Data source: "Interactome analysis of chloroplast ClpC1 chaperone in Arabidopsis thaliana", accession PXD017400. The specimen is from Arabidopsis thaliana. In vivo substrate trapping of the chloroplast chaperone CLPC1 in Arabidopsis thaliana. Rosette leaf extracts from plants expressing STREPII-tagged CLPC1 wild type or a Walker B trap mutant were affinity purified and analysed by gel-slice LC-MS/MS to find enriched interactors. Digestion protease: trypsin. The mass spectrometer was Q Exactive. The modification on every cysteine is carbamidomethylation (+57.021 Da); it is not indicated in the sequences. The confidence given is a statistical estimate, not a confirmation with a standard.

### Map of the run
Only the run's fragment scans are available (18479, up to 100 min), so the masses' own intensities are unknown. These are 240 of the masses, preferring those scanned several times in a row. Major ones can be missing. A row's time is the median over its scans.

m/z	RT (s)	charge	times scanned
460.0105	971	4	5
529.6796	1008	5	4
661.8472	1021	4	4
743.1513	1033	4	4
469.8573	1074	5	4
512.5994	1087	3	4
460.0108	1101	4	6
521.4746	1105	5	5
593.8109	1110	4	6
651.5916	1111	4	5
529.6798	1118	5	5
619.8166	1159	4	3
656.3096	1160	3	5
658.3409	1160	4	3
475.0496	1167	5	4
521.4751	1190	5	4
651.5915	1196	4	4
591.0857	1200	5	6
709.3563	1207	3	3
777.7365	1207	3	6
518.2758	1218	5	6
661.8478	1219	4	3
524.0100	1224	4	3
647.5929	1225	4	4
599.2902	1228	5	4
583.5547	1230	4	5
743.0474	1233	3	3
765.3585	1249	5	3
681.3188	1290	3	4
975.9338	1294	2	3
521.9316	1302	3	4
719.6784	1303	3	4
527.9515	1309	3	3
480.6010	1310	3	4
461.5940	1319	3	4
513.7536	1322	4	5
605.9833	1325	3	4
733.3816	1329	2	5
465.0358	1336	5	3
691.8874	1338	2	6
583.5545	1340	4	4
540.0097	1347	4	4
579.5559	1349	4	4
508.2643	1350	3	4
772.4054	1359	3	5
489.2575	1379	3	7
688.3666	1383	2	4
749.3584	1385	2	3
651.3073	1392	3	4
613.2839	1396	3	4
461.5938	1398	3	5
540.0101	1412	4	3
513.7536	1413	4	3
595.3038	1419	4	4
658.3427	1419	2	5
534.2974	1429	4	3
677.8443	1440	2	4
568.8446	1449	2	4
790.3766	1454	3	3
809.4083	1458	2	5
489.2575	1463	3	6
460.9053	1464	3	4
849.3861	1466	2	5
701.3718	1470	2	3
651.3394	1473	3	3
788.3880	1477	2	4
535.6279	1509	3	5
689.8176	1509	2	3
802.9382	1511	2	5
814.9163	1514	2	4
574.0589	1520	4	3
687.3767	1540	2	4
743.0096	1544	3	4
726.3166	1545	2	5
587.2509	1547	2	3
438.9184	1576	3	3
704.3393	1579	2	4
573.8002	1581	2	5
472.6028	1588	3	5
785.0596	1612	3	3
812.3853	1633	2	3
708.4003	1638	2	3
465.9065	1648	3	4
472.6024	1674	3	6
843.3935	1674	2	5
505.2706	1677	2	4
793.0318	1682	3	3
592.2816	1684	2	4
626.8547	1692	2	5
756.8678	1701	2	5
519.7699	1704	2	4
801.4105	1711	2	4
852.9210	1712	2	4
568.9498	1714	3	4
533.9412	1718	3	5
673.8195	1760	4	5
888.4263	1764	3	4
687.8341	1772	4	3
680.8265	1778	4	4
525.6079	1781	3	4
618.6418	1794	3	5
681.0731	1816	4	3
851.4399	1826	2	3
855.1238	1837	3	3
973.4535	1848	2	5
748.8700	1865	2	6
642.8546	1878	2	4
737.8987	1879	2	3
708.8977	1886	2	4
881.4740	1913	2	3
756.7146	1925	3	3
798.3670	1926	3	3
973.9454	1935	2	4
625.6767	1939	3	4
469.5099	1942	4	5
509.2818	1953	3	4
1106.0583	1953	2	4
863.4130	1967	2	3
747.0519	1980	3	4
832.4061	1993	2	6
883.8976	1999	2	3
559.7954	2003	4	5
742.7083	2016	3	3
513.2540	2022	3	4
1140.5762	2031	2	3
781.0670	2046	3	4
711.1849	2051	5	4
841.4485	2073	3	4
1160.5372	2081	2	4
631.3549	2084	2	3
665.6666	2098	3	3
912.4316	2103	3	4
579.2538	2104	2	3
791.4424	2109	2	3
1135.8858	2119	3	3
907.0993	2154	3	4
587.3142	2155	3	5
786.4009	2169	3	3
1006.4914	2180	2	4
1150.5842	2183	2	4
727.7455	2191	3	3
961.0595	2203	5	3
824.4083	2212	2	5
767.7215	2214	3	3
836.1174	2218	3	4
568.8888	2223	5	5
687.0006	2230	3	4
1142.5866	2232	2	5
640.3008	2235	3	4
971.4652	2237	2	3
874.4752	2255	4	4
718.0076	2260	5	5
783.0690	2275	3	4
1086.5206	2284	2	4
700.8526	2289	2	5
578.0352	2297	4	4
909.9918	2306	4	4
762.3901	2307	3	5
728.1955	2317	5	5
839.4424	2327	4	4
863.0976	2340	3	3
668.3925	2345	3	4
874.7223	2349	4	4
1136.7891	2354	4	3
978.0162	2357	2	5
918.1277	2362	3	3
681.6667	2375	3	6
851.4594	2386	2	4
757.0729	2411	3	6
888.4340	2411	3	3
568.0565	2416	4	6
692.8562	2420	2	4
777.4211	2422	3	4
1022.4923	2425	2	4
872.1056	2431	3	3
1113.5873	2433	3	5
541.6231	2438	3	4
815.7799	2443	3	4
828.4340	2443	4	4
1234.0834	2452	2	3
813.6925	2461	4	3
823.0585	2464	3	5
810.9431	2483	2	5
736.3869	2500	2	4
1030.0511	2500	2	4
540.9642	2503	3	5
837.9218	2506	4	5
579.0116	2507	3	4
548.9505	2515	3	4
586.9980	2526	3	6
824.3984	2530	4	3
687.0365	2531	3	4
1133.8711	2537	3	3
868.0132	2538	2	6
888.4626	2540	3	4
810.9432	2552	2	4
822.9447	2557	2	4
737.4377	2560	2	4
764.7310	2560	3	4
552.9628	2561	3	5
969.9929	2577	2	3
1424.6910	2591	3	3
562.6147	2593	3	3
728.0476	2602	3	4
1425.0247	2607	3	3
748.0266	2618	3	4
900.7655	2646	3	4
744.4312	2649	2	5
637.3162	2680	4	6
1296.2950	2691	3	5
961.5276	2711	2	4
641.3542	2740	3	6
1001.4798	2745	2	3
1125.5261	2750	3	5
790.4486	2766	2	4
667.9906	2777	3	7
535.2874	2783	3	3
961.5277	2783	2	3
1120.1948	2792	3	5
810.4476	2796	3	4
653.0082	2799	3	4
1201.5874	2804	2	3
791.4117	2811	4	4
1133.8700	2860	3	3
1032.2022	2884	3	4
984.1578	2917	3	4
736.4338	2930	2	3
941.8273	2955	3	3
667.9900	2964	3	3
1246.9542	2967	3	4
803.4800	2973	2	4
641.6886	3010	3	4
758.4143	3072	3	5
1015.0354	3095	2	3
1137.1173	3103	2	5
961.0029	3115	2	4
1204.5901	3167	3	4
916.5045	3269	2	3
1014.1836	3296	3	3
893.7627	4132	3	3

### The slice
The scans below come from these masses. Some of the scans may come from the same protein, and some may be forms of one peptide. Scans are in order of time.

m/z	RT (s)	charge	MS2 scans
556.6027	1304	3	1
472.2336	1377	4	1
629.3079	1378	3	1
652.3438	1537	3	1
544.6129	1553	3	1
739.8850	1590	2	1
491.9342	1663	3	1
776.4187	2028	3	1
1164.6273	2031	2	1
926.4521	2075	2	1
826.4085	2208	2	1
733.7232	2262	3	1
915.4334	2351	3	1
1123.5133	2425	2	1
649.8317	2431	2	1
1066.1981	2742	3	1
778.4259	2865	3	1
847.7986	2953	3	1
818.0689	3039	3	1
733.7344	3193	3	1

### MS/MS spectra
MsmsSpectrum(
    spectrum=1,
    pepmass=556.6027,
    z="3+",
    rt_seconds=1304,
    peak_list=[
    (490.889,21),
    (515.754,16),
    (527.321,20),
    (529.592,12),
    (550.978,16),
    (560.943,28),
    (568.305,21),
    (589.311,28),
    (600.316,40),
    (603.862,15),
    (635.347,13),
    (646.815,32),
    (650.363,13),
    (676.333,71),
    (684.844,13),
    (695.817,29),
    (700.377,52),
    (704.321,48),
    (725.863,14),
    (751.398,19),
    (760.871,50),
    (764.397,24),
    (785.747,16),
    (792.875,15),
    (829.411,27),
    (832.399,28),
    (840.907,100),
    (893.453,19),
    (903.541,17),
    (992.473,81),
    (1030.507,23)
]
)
Hits:
  FLDDGKYETSDLHK, probable
Protein: Ent-kaurene oxidase, chloroplastic (KO, Q93ZB2)
Assignments: 700.377: y6+, 829.411: y7+, 992.473: y8+, 646.815: y11++, 704.321: y12++, 760.871: y13++, 676.333: b6+, 695.817: y12-NH3++

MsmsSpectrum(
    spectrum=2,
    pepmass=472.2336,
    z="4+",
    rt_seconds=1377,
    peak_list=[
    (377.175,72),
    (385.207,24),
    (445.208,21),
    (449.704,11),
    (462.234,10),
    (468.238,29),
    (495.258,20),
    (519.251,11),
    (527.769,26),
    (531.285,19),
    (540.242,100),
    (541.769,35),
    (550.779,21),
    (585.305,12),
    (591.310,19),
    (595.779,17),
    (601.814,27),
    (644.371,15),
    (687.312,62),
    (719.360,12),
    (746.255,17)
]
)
Hits:
  EKDISKHDFVFYSDR, probable
Protein: Uridine/cytidine kinase UKL1, chloroplastic (UKL1, Q9FKS0) (or a close relative)
Assignments: 377.175: y3+, 540.242: y4+, 687.312: y5+, 550.779: b9++, 468.238: b4-H2O+, 541.769: b9-H2O++, 591.310: b10-H2O++

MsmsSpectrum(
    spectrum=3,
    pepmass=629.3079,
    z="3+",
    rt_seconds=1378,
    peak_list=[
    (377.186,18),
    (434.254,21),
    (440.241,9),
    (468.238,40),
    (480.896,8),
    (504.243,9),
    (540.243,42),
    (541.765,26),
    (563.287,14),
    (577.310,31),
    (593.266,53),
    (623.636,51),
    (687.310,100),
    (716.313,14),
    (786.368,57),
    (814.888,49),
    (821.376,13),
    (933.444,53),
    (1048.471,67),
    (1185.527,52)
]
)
Hits:
  EKDISKHDFVFYSDR, confident
Protein: Uridine/cytidine kinase UKL1, chloroplastic (UKL1, Q9FKS0) (or a close relative)
Assignments: 540.243: y4+, 687.310: y5+, 786.368: y6+, 933.444: y7+, 1048.471: y8+, 1185.527: y9+, 593.266: y9++, 814.888: y13++, 468.238: b4-H2O+, 541.765: b9-H2O++, 623.636: parent-NH3+++

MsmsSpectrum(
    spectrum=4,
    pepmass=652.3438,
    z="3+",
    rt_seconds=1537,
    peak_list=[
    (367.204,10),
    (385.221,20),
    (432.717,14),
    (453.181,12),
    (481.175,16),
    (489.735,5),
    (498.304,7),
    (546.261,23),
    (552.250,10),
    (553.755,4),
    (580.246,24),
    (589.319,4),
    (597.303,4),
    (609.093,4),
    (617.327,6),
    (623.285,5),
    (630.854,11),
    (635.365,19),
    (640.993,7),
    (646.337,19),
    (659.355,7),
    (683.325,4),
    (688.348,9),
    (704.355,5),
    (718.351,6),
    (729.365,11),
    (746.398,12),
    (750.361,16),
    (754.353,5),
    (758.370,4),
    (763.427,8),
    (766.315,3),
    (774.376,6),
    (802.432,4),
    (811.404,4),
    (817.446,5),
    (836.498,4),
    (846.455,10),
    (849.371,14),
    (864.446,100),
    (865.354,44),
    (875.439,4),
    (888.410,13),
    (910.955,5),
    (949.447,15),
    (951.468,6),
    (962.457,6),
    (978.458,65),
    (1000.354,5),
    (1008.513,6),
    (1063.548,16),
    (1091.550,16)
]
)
Hits:
  GGDNHVAVDLITQHIHTK, confident
Protein: Uridine/cytidine kinase UKL1, chloroplastic (UKL1, Q9FKS0)
Assignments: 385.221: y3+, 498.304: y4+, 635.365: y5+, 763.427: y6+, 481.175: b5+, 580.246: b6+, 750.361: b8+, 978.458: b10+, 489.735: b10++, 1091.550: b11+, 729.365: b14++, 367.204: y3-H2O+, 746.398: y6-NH3+, 846.455: y7-H2O+, 453.181: a5+, 552.250: a6+, 1063.548: a11+, 646.337: parent-H2O+++

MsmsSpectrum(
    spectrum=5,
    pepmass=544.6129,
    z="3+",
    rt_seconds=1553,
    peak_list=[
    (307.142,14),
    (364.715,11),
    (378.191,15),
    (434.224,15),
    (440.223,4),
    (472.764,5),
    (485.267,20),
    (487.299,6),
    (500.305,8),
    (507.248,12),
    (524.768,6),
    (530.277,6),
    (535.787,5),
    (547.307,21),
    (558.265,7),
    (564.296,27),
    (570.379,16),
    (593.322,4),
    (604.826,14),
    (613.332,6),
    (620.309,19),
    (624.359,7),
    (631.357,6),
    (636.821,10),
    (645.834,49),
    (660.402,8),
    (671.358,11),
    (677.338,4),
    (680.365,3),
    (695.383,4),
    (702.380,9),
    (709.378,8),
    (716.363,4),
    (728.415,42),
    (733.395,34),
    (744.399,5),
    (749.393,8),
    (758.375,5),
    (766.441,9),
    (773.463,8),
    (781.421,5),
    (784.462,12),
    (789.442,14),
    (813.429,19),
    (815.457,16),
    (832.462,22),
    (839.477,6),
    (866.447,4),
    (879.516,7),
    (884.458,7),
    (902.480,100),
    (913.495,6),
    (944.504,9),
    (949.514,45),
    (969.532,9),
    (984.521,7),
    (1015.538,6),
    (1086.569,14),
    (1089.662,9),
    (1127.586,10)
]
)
Hits:
  NNIYGTHVLLEACK, confident
Protein: Trifunctional UDP-glucose 4,6-dehydratase/UDP-4-keto-6-deoxy-D-glucose 3,5-epimerase/UDP-4-keto-L-rhamnose-reductase RHM1 (RHM1, Q9SYM5) (or a close relative)
Assignments: 307.142: y2+, 620.309: y5+, 733.395: y6+, 832.462: y7+, 969.532: y8+, 485.267: y8++, 535.787: y9++, 1127.586: y10+, 564.296: y10++, 645.834: y11++, 702.380: y12++, 716.363: y6-NH3+, 636.821: y11-H2O++

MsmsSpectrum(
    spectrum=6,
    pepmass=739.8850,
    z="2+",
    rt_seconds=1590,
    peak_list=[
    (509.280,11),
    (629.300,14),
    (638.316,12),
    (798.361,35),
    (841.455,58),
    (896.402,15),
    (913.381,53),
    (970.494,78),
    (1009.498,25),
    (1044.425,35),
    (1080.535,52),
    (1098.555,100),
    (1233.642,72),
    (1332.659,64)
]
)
Hits:
  GRDVNSVLEQYAK, probable
Protein: Uridine/cytidine kinase UKL1, chloroplastic (UKL1, Q9FKS0)
Assignments: 638.316: y5+, 629.300: b6+, 841.455: b8+, 970.494: b9+, 1098.555: b10+, 1332.659: b12+

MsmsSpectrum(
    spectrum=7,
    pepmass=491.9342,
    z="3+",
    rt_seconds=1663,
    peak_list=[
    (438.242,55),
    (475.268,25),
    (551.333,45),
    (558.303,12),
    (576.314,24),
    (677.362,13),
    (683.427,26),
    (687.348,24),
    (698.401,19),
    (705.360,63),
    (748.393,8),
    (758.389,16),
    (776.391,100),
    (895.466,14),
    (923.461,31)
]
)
Hits:
  [-17.0265]-QIIHTEAFIGHPK, confident
Protein: Adenylyltransferase and sulfurtransferase MOCS3 (MOCS3, Q9ZNW0)
Assignments: 438.242: y4+, 551.333: y5+, 698.401: y6+, 475.268: b4+, 576.314: b5+, 705.360: b6+, 776.391: b7+, 923.461: b8+, 558.303: b5-H2O+, 687.348: b6-H2O+, 758.389: b7-H2O+, 677.362: a6+, 895.466: a8+

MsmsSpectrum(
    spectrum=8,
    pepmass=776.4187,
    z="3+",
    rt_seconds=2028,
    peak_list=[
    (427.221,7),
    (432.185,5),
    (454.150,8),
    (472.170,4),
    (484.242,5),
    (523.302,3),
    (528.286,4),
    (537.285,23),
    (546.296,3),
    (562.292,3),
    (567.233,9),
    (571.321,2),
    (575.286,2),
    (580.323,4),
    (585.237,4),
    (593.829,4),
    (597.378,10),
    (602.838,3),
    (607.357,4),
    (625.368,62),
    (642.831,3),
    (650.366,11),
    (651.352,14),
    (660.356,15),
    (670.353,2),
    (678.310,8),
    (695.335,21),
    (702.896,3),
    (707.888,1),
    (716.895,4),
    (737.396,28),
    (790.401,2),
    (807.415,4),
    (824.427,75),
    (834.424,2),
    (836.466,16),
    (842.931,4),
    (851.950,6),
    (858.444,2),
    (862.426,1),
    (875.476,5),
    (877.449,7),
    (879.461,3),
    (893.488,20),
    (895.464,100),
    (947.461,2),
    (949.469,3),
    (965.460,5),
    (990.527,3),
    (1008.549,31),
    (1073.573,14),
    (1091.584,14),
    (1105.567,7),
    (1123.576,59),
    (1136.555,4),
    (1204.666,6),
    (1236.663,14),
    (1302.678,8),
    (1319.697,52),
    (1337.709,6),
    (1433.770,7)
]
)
Hits:
  KGVSGPVPNGPTLDIASSLYQAR, confident
Protein: At4g22010 (SKS4, O65449)
Assignments: 537.285: y4+, 650.366: y5+, 737.396: y6+, 824.427: y7+, 895.464: y8+, 1008.549: y9+, 1123.576: y10+, 562.292: y10++, 1236.663: y11+, 1337.709: y12+, 851.950: y16++, 625.368: b7+, 836.466: b9+, 893.488: b10+, 990.527: b11+, 1091.584: b12+, 546.296: b12++, 1204.666: b13+, 602.838: b13++, 1319.697: b14+, 660.356: b14++, 716.895: b15++, 877.449: y8-H2O+, 1105.567: y10-H2O+, 842.931: y16-H2O++, 607.357: b7-H2O+, 875.476: b10-H2O+, 1073.573: b12-H2O+, 593.829: b13-H2O++, 1302.678: b14-NH3+, 651.352: b14-H2O++, 707.888: b15-H2O++, 597.378: a7+, 427.221: int. PTLD

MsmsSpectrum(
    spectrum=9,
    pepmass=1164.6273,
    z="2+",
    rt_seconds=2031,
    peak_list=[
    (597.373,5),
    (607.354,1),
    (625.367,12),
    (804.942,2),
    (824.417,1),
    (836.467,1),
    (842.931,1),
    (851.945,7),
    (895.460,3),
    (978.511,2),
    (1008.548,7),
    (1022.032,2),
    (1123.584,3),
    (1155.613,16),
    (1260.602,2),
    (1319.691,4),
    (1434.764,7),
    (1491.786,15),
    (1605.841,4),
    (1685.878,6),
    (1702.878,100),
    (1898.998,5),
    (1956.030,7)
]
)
Hits:
  KGVSGPVPNGPTLDIASSLYQAR with an M+1 precursor, confident
Protein: At4g22010 (SKS4, O65449)
Assignments: 824.417: y7+, 895.460: y8+, 1008.548: y9+, 1123.584: y10+, 1434.764: y13+, 1491.786: y14+, 1605.841: y15+, 1702.878: y16+, 851.945: y16++, 1898.998: y18+, 1956.030: y19+, 978.511: y19++, 1022.032: y20++, 625.367: b7+, 836.467: b9+, 1319.691: b14+, 1685.878: y16-NH3+, 842.931: y16-H2O++, 607.354: b7-H2O+, 597.373: a7+, 1155.613: parent-NH3++

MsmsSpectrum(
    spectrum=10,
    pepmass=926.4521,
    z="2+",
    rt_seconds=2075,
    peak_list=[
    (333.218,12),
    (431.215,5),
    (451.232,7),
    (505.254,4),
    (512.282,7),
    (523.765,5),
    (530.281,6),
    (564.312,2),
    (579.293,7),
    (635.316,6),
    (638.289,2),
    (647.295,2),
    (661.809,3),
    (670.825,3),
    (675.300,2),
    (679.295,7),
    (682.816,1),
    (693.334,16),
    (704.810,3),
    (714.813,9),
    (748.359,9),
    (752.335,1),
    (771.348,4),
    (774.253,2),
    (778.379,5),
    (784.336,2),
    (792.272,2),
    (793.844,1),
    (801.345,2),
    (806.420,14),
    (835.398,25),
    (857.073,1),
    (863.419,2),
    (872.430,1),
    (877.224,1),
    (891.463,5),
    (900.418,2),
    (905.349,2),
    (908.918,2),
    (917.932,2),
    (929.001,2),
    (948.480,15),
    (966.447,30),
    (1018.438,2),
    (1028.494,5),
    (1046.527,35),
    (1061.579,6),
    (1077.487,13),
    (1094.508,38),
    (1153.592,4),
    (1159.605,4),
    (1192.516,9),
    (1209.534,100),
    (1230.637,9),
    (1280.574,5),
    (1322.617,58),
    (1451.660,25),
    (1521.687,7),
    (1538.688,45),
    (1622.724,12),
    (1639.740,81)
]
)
Hits:
  IVTSEIDQCLNQEFR, confident
Protein: Uridine/cytidine kinase UKL1, chloroplastic (UKL1, Q9FKS0)
Assignments: 451.232: y3+, 579.293: y4+, 693.334: y5+, 806.420: y6+, 966.447: y7+, 1094.508: y8+, 1209.534: y9+, 1322.617: y10+, 661.809: y10++, 1451.660: y11+, 1538.688: y12+, 1639.740: y13+, 530.281: b5+, 1077.487: y8-NH3+, 1192.516: y9-NH3+, 1521.687: y12-NH3+, 1622.724: y13-NH3+, 917.932: parent-NH3++, 431.215: int. TSEI

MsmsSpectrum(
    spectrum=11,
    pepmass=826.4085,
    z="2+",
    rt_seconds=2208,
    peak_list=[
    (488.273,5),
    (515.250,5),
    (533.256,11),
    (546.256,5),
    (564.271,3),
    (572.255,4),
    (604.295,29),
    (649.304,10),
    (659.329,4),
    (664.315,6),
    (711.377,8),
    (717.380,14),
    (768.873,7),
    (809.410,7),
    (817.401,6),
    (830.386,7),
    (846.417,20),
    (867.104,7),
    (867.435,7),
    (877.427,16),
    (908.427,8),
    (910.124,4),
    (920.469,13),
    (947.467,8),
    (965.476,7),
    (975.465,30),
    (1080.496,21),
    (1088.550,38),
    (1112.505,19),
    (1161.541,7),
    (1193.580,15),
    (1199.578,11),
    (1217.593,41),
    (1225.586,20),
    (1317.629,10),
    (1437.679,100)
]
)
Hits:
  TLGYELEEIAEQEK, confident
Protein: Alpha-glucan phosphorylase 2, cytosolic (PHS2, Q9SD76)
Assignments: 533.256: y4+, 604.295: y5+, 717.380: y6+, 846.417: y7+, 975.465: y8+, 1088.550: y9+, 1217.593: y10+, 1437.679: y12+, 564.271: b5+, 515.250: y4-H2O+, 1199.578: y10-H2O+, 546.256: b5-H2O+, 817.401: parent-H2O++

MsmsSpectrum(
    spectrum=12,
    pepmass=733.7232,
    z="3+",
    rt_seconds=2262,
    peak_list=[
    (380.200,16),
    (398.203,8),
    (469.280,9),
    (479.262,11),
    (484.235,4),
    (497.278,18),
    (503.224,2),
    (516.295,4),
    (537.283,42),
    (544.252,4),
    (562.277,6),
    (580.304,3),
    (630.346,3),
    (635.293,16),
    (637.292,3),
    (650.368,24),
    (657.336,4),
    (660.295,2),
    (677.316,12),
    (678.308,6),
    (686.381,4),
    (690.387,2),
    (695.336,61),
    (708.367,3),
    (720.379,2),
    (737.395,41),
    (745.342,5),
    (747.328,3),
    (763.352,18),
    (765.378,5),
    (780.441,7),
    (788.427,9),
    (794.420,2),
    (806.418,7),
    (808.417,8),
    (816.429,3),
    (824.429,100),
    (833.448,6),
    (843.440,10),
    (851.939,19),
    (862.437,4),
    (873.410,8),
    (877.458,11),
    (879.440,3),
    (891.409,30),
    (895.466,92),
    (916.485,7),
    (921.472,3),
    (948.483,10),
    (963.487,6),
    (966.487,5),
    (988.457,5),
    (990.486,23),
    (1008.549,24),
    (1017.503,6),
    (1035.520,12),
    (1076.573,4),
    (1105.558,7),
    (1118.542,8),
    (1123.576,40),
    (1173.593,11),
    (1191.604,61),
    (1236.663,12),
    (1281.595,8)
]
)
Against scan 8, the neutral mass is about 128.09 Da lighter. The peaks in common include that scan's y5+, y6+, y7+, y8+, y9+, y10+, y11+ and y16++. Moved by the same mass: scan 8's b7+ to 497.278 (b6+ here), b9+ to 708.367 (b8+ here), b11+ to 862.437 (b10+ here), b12+ to 963.487 (b11+ here), b13+ to 1076.573 (b12+ here).
Hits:
  GVSGPVPNGPTLDIASSLYQAR, confident
Protein: At4g22010 (SKS4, O65449)
Assignments: 537.283: y4+, 650.368: y5+, 737.395: y6+, 824.429: y7+, 895.466: y8+, 1008.549: y9+, 1123.576: y10+, 1236.663: y11+, 851.939: y16++, 398.203: b5+, 497.278: b6+, 708.367: b8+, 862.437: b10+, 963.487: b11+, 1076.573: b12+, 1191.604: b13+, 720.379: y6-NH3+, 806.418: y7-H2O+, 877.458: y8-H2O+, 1105.558: y10-H2O+, 794.420: y15-H2O++, 843.440: y16-NH3++, 479.262: b6-H2O+, 1173.593: b13-H2O+, 469.280: a6+

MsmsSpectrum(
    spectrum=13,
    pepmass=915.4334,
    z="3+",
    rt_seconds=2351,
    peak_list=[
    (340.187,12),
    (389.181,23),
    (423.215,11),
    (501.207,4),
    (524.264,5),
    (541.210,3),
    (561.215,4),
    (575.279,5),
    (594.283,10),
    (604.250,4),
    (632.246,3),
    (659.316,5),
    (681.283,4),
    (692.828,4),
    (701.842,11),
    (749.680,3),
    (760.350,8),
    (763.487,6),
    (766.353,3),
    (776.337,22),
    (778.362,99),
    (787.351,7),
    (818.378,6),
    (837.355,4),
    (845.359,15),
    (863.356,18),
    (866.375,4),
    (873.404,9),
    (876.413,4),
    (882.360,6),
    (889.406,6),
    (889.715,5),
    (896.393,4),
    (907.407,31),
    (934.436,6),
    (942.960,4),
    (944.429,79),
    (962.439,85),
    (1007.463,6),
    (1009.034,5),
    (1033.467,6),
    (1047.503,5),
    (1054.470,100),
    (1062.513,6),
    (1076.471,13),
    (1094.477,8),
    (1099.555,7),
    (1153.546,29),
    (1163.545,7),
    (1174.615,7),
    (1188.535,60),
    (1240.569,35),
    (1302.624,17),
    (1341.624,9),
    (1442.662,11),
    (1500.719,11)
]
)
Hits:
  AYHEQFSVPEITTSVFEPSNMMAK with an M+1 precursor, confident
Protein: Tubulin alpha-1 chain (TUBA1, P11139)
Assignments: 594.283: y5+, 778.362: y7+, 907.407: y8+, 1054.470: y9+, 1153.546: y10+, 1240.569: y11+, 1341.624: y12+, 1442.662: y13+, 501.207: b4+, 776.337: b6+, 863.356: b7+, 962.439: b8+, 1188.535: b10+, 701.842: b12++, 760.350: y7-H2O+, 889.406: y8-H2O+, 845.359: b7-H2O+, 944.429: b8-H2O+, 692.828: b12-H2O++, 787.351: b14-NH3++, 340.187: int. PEI, 561.215: int. PSNMM

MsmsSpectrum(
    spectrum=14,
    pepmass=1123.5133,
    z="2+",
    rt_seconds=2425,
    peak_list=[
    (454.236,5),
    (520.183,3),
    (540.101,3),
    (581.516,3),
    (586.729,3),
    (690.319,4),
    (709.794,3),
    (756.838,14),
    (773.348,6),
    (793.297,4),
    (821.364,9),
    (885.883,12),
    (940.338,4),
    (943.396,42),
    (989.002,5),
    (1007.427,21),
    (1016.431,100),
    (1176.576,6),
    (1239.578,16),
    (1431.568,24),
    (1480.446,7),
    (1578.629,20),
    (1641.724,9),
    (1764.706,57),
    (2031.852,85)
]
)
Hits:
  VIPGLGEFGDRYFGTDEEDQ with an M+2 precursor, probable
Protein: Uridine/cytidine kinase UKL1, chloroplastic (UKL1, Q9FKS0)
Assignments: 520.183: y4+, 793.297: y7+, 940.338: y8+, 1431.568: y12+, 1578.629: y13+, 1764.706: y15+, 2031.852: y18+, 1016.431: y18++, 1007.427: y18-H2O++

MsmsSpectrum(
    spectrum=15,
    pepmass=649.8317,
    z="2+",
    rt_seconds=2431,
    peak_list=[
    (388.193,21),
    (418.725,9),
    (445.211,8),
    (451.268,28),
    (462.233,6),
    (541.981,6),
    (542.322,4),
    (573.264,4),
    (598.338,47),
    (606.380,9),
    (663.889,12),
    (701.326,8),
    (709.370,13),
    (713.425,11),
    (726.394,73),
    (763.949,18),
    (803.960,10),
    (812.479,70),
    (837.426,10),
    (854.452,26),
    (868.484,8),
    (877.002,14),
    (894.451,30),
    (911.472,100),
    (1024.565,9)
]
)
Hits:
  [-17.0265]-QYLGQQFYLR, confident
Protein: At4g22010 (SKS4, O65449)
Assignments: 451.268: y3+, 598.338: y4+, 726.394: y5+, 854.452: y6+, 911.472: y7+, 1024.565: y8+, 388.193: b3+, 445.211: b4+, 573.264: b5+, 701.326: b6+, 709.370: y5-NH3+, 837.426: y6-NH3+, 894.451: y7-NH3+, 462.233: int. YLGQ

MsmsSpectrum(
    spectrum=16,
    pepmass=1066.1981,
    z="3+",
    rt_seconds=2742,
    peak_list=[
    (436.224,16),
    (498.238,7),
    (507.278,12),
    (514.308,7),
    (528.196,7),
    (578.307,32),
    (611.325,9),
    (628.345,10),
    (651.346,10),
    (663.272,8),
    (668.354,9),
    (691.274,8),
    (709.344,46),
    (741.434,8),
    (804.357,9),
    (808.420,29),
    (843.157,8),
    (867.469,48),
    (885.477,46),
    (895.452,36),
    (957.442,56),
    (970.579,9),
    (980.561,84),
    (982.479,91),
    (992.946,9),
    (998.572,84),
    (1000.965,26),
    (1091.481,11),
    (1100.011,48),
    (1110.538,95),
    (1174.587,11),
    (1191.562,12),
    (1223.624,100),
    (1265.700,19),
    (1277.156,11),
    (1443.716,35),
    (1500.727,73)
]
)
Hits:
  IPGVFNLGSIPTSPSGGN[+0.9840]GGYLQSSVMAANFR, probable
Protein: At4g22010 (SKS4, O65449)
Assignments: 436.224: y3+, 578.307: y5+, 709.344: y6+, 808.420: y7+, 895.452: y8+, 982.479: y9+, 1110.538: y10+, 1223.624: y11+, 1443.716: y13+, 1500.727: y14+, 957.442: y19++, 1000.965: y20++, 1100.011: y22++, 514.308: b5+, 628.345: b6+, 741.434: b7+, 885.477: b9+, 998.572: b10+, 1091.481: y22-NH3++, 1191.562: y24-NH3++, 611.325: b6-NH3+, 867.469: b9-H2O+, 980.561: b10-H2O+, 1265.700: b13-H2O+, 970.579: a10+

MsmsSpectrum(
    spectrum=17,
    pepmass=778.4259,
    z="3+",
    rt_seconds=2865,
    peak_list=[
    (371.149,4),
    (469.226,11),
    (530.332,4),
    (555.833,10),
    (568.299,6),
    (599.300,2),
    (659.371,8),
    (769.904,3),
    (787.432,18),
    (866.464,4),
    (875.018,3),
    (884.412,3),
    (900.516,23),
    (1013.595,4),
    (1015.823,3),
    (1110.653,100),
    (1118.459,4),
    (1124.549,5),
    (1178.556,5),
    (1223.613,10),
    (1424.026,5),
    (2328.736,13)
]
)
Hits:
  GDLGAELPIEEVPLLQEEIIR, probable
Protein: Plastidial pyruvate kinase 3, chloroplastic (PKP3, Q93Z53)
Assignments: 530.332: y4+, 659.371: y5+, 787.432: y6+, 900.516: y7+, 1013.595: y8+, 1110.653: y9+, 555.833: y9++, 866.464: b9+, 1124.549: b11+, 1223.613: b12+, 568.299: int. PIEEV

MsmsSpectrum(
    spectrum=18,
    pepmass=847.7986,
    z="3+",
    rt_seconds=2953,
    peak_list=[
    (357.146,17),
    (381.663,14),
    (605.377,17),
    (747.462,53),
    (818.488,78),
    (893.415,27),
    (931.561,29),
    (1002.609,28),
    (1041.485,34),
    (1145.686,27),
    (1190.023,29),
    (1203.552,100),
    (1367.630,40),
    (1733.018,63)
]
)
Hits:
  VDKNIPGSDVAAETAAALAAAAIVFR, possible
Protein: Endoglucanase 17 (At4g02290, O81416), if the peptide is right
Assignments: 605.377: y5+, 818.488: y8+, 1002.609: y10+

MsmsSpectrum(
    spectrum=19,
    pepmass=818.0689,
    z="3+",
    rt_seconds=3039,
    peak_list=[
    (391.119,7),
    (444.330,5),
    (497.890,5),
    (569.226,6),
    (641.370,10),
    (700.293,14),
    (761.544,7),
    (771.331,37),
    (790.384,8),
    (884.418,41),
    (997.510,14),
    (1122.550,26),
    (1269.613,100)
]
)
Hits:
  IPVPFSPPDGDFWLLAGDW[+31.9898]YK, unlikely
Protein: At4g22010 (SKS4, O65449), if the peptide is right
Assignments: 700.293: y5+, 771.331: y6+, 884.418: y7+, 997.510: y8+, 641.370: b6+, 1122.550: b11+, 1269.613: b12+

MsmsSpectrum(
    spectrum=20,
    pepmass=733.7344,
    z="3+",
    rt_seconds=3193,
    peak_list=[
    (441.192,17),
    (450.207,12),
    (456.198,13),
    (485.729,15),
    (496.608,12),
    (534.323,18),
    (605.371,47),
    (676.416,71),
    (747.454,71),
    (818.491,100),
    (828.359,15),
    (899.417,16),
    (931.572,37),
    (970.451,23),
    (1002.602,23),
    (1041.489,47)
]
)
Hits:
  NIPGSDVAAETAAALAAAAIVFR, probable
Protein: Endoglucanase 17 (At4g02290, O81416)
Assignments: 605.371: y5+, 676.416: y6+, 747.454: y7+, 818.491: y8+, 931.572: y9+, 1002.602: y10+

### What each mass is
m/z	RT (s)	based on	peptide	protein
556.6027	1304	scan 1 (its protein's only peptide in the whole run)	FLDDGKYETSDLHK	KO (rests on one peptide)
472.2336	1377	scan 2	EKDISKHDFVFYSDR	UKL1 (or a close relative)
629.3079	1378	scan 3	EKDISKHDFVFYSDR	UKL1 (or a close relative)
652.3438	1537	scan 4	GGDNHVAVDLITQHIHTK	UKL1
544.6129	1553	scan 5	NNIYGTHVLLEACK	RHM1 (or a close relative)
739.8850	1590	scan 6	GRDVNSVLEQYAK	UKL1
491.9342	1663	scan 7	[-17.0265]-QIIHTEAFIGHPK	MOCS3
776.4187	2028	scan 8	KGVSGPVPNGPTLDIASSLYQAR	SKS4
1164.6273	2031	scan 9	KGVSGPVPNGPTLDIASSLYQAR with an M+1 precursor	SKS4
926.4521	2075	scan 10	IVTSEIDQCLNQEFR	UKL1
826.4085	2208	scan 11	TLGYELEEIAEQEK	PHS2
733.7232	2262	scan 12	GVSGPVPNGPTLDIASSLYQAR	SKS4
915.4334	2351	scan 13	AYHEQFSVPEITTSVFEPSNMMAK with an M+1 precursor	TUBA1
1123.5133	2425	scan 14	VIPGLGEFGDRYFGTDEEDQ with an M+2 precursor	UKL1
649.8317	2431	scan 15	[-17.0265]-QYLGQQFYLR	SKS4
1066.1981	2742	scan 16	IPGVFNLGSIPTSPSGGN[+0.9840]GGYLQSSVMAANFR	SKS4
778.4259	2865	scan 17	GDLGAELPIEEVPLLQEEIIR	PKP3
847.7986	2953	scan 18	VDKNIPGSDVAAETAAALAAAAIVFR (uncertain)	At4g02290, if the peptide is right
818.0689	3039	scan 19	IPVPFSPPDGDFWLLAGDW[+31.9898]YK (only a guess)	SKS4, if the peptide is right
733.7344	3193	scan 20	NIPGSDVAAETAAALAAAAIVFR	At4g02290

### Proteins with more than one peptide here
- Scans 2, 3, 4, 6, 10 and 14: 5 peptides of Uridine/cytidine kinase UKL1, chloroplastic (UKL1, Q9FKS0). These scans cover residues 209-221, 245-262, 293-307 and 452-486 of its 486 residues. 1 of the peptides could also come from a close relative.
- Scans 8, 9, 12, 15 and 16: 4 peptides of At4g22010 (SKS4, O65449). These scans cover residues 297-319, 386-417 and 500-509 of its 541 residues. Scan 19 may belong here too.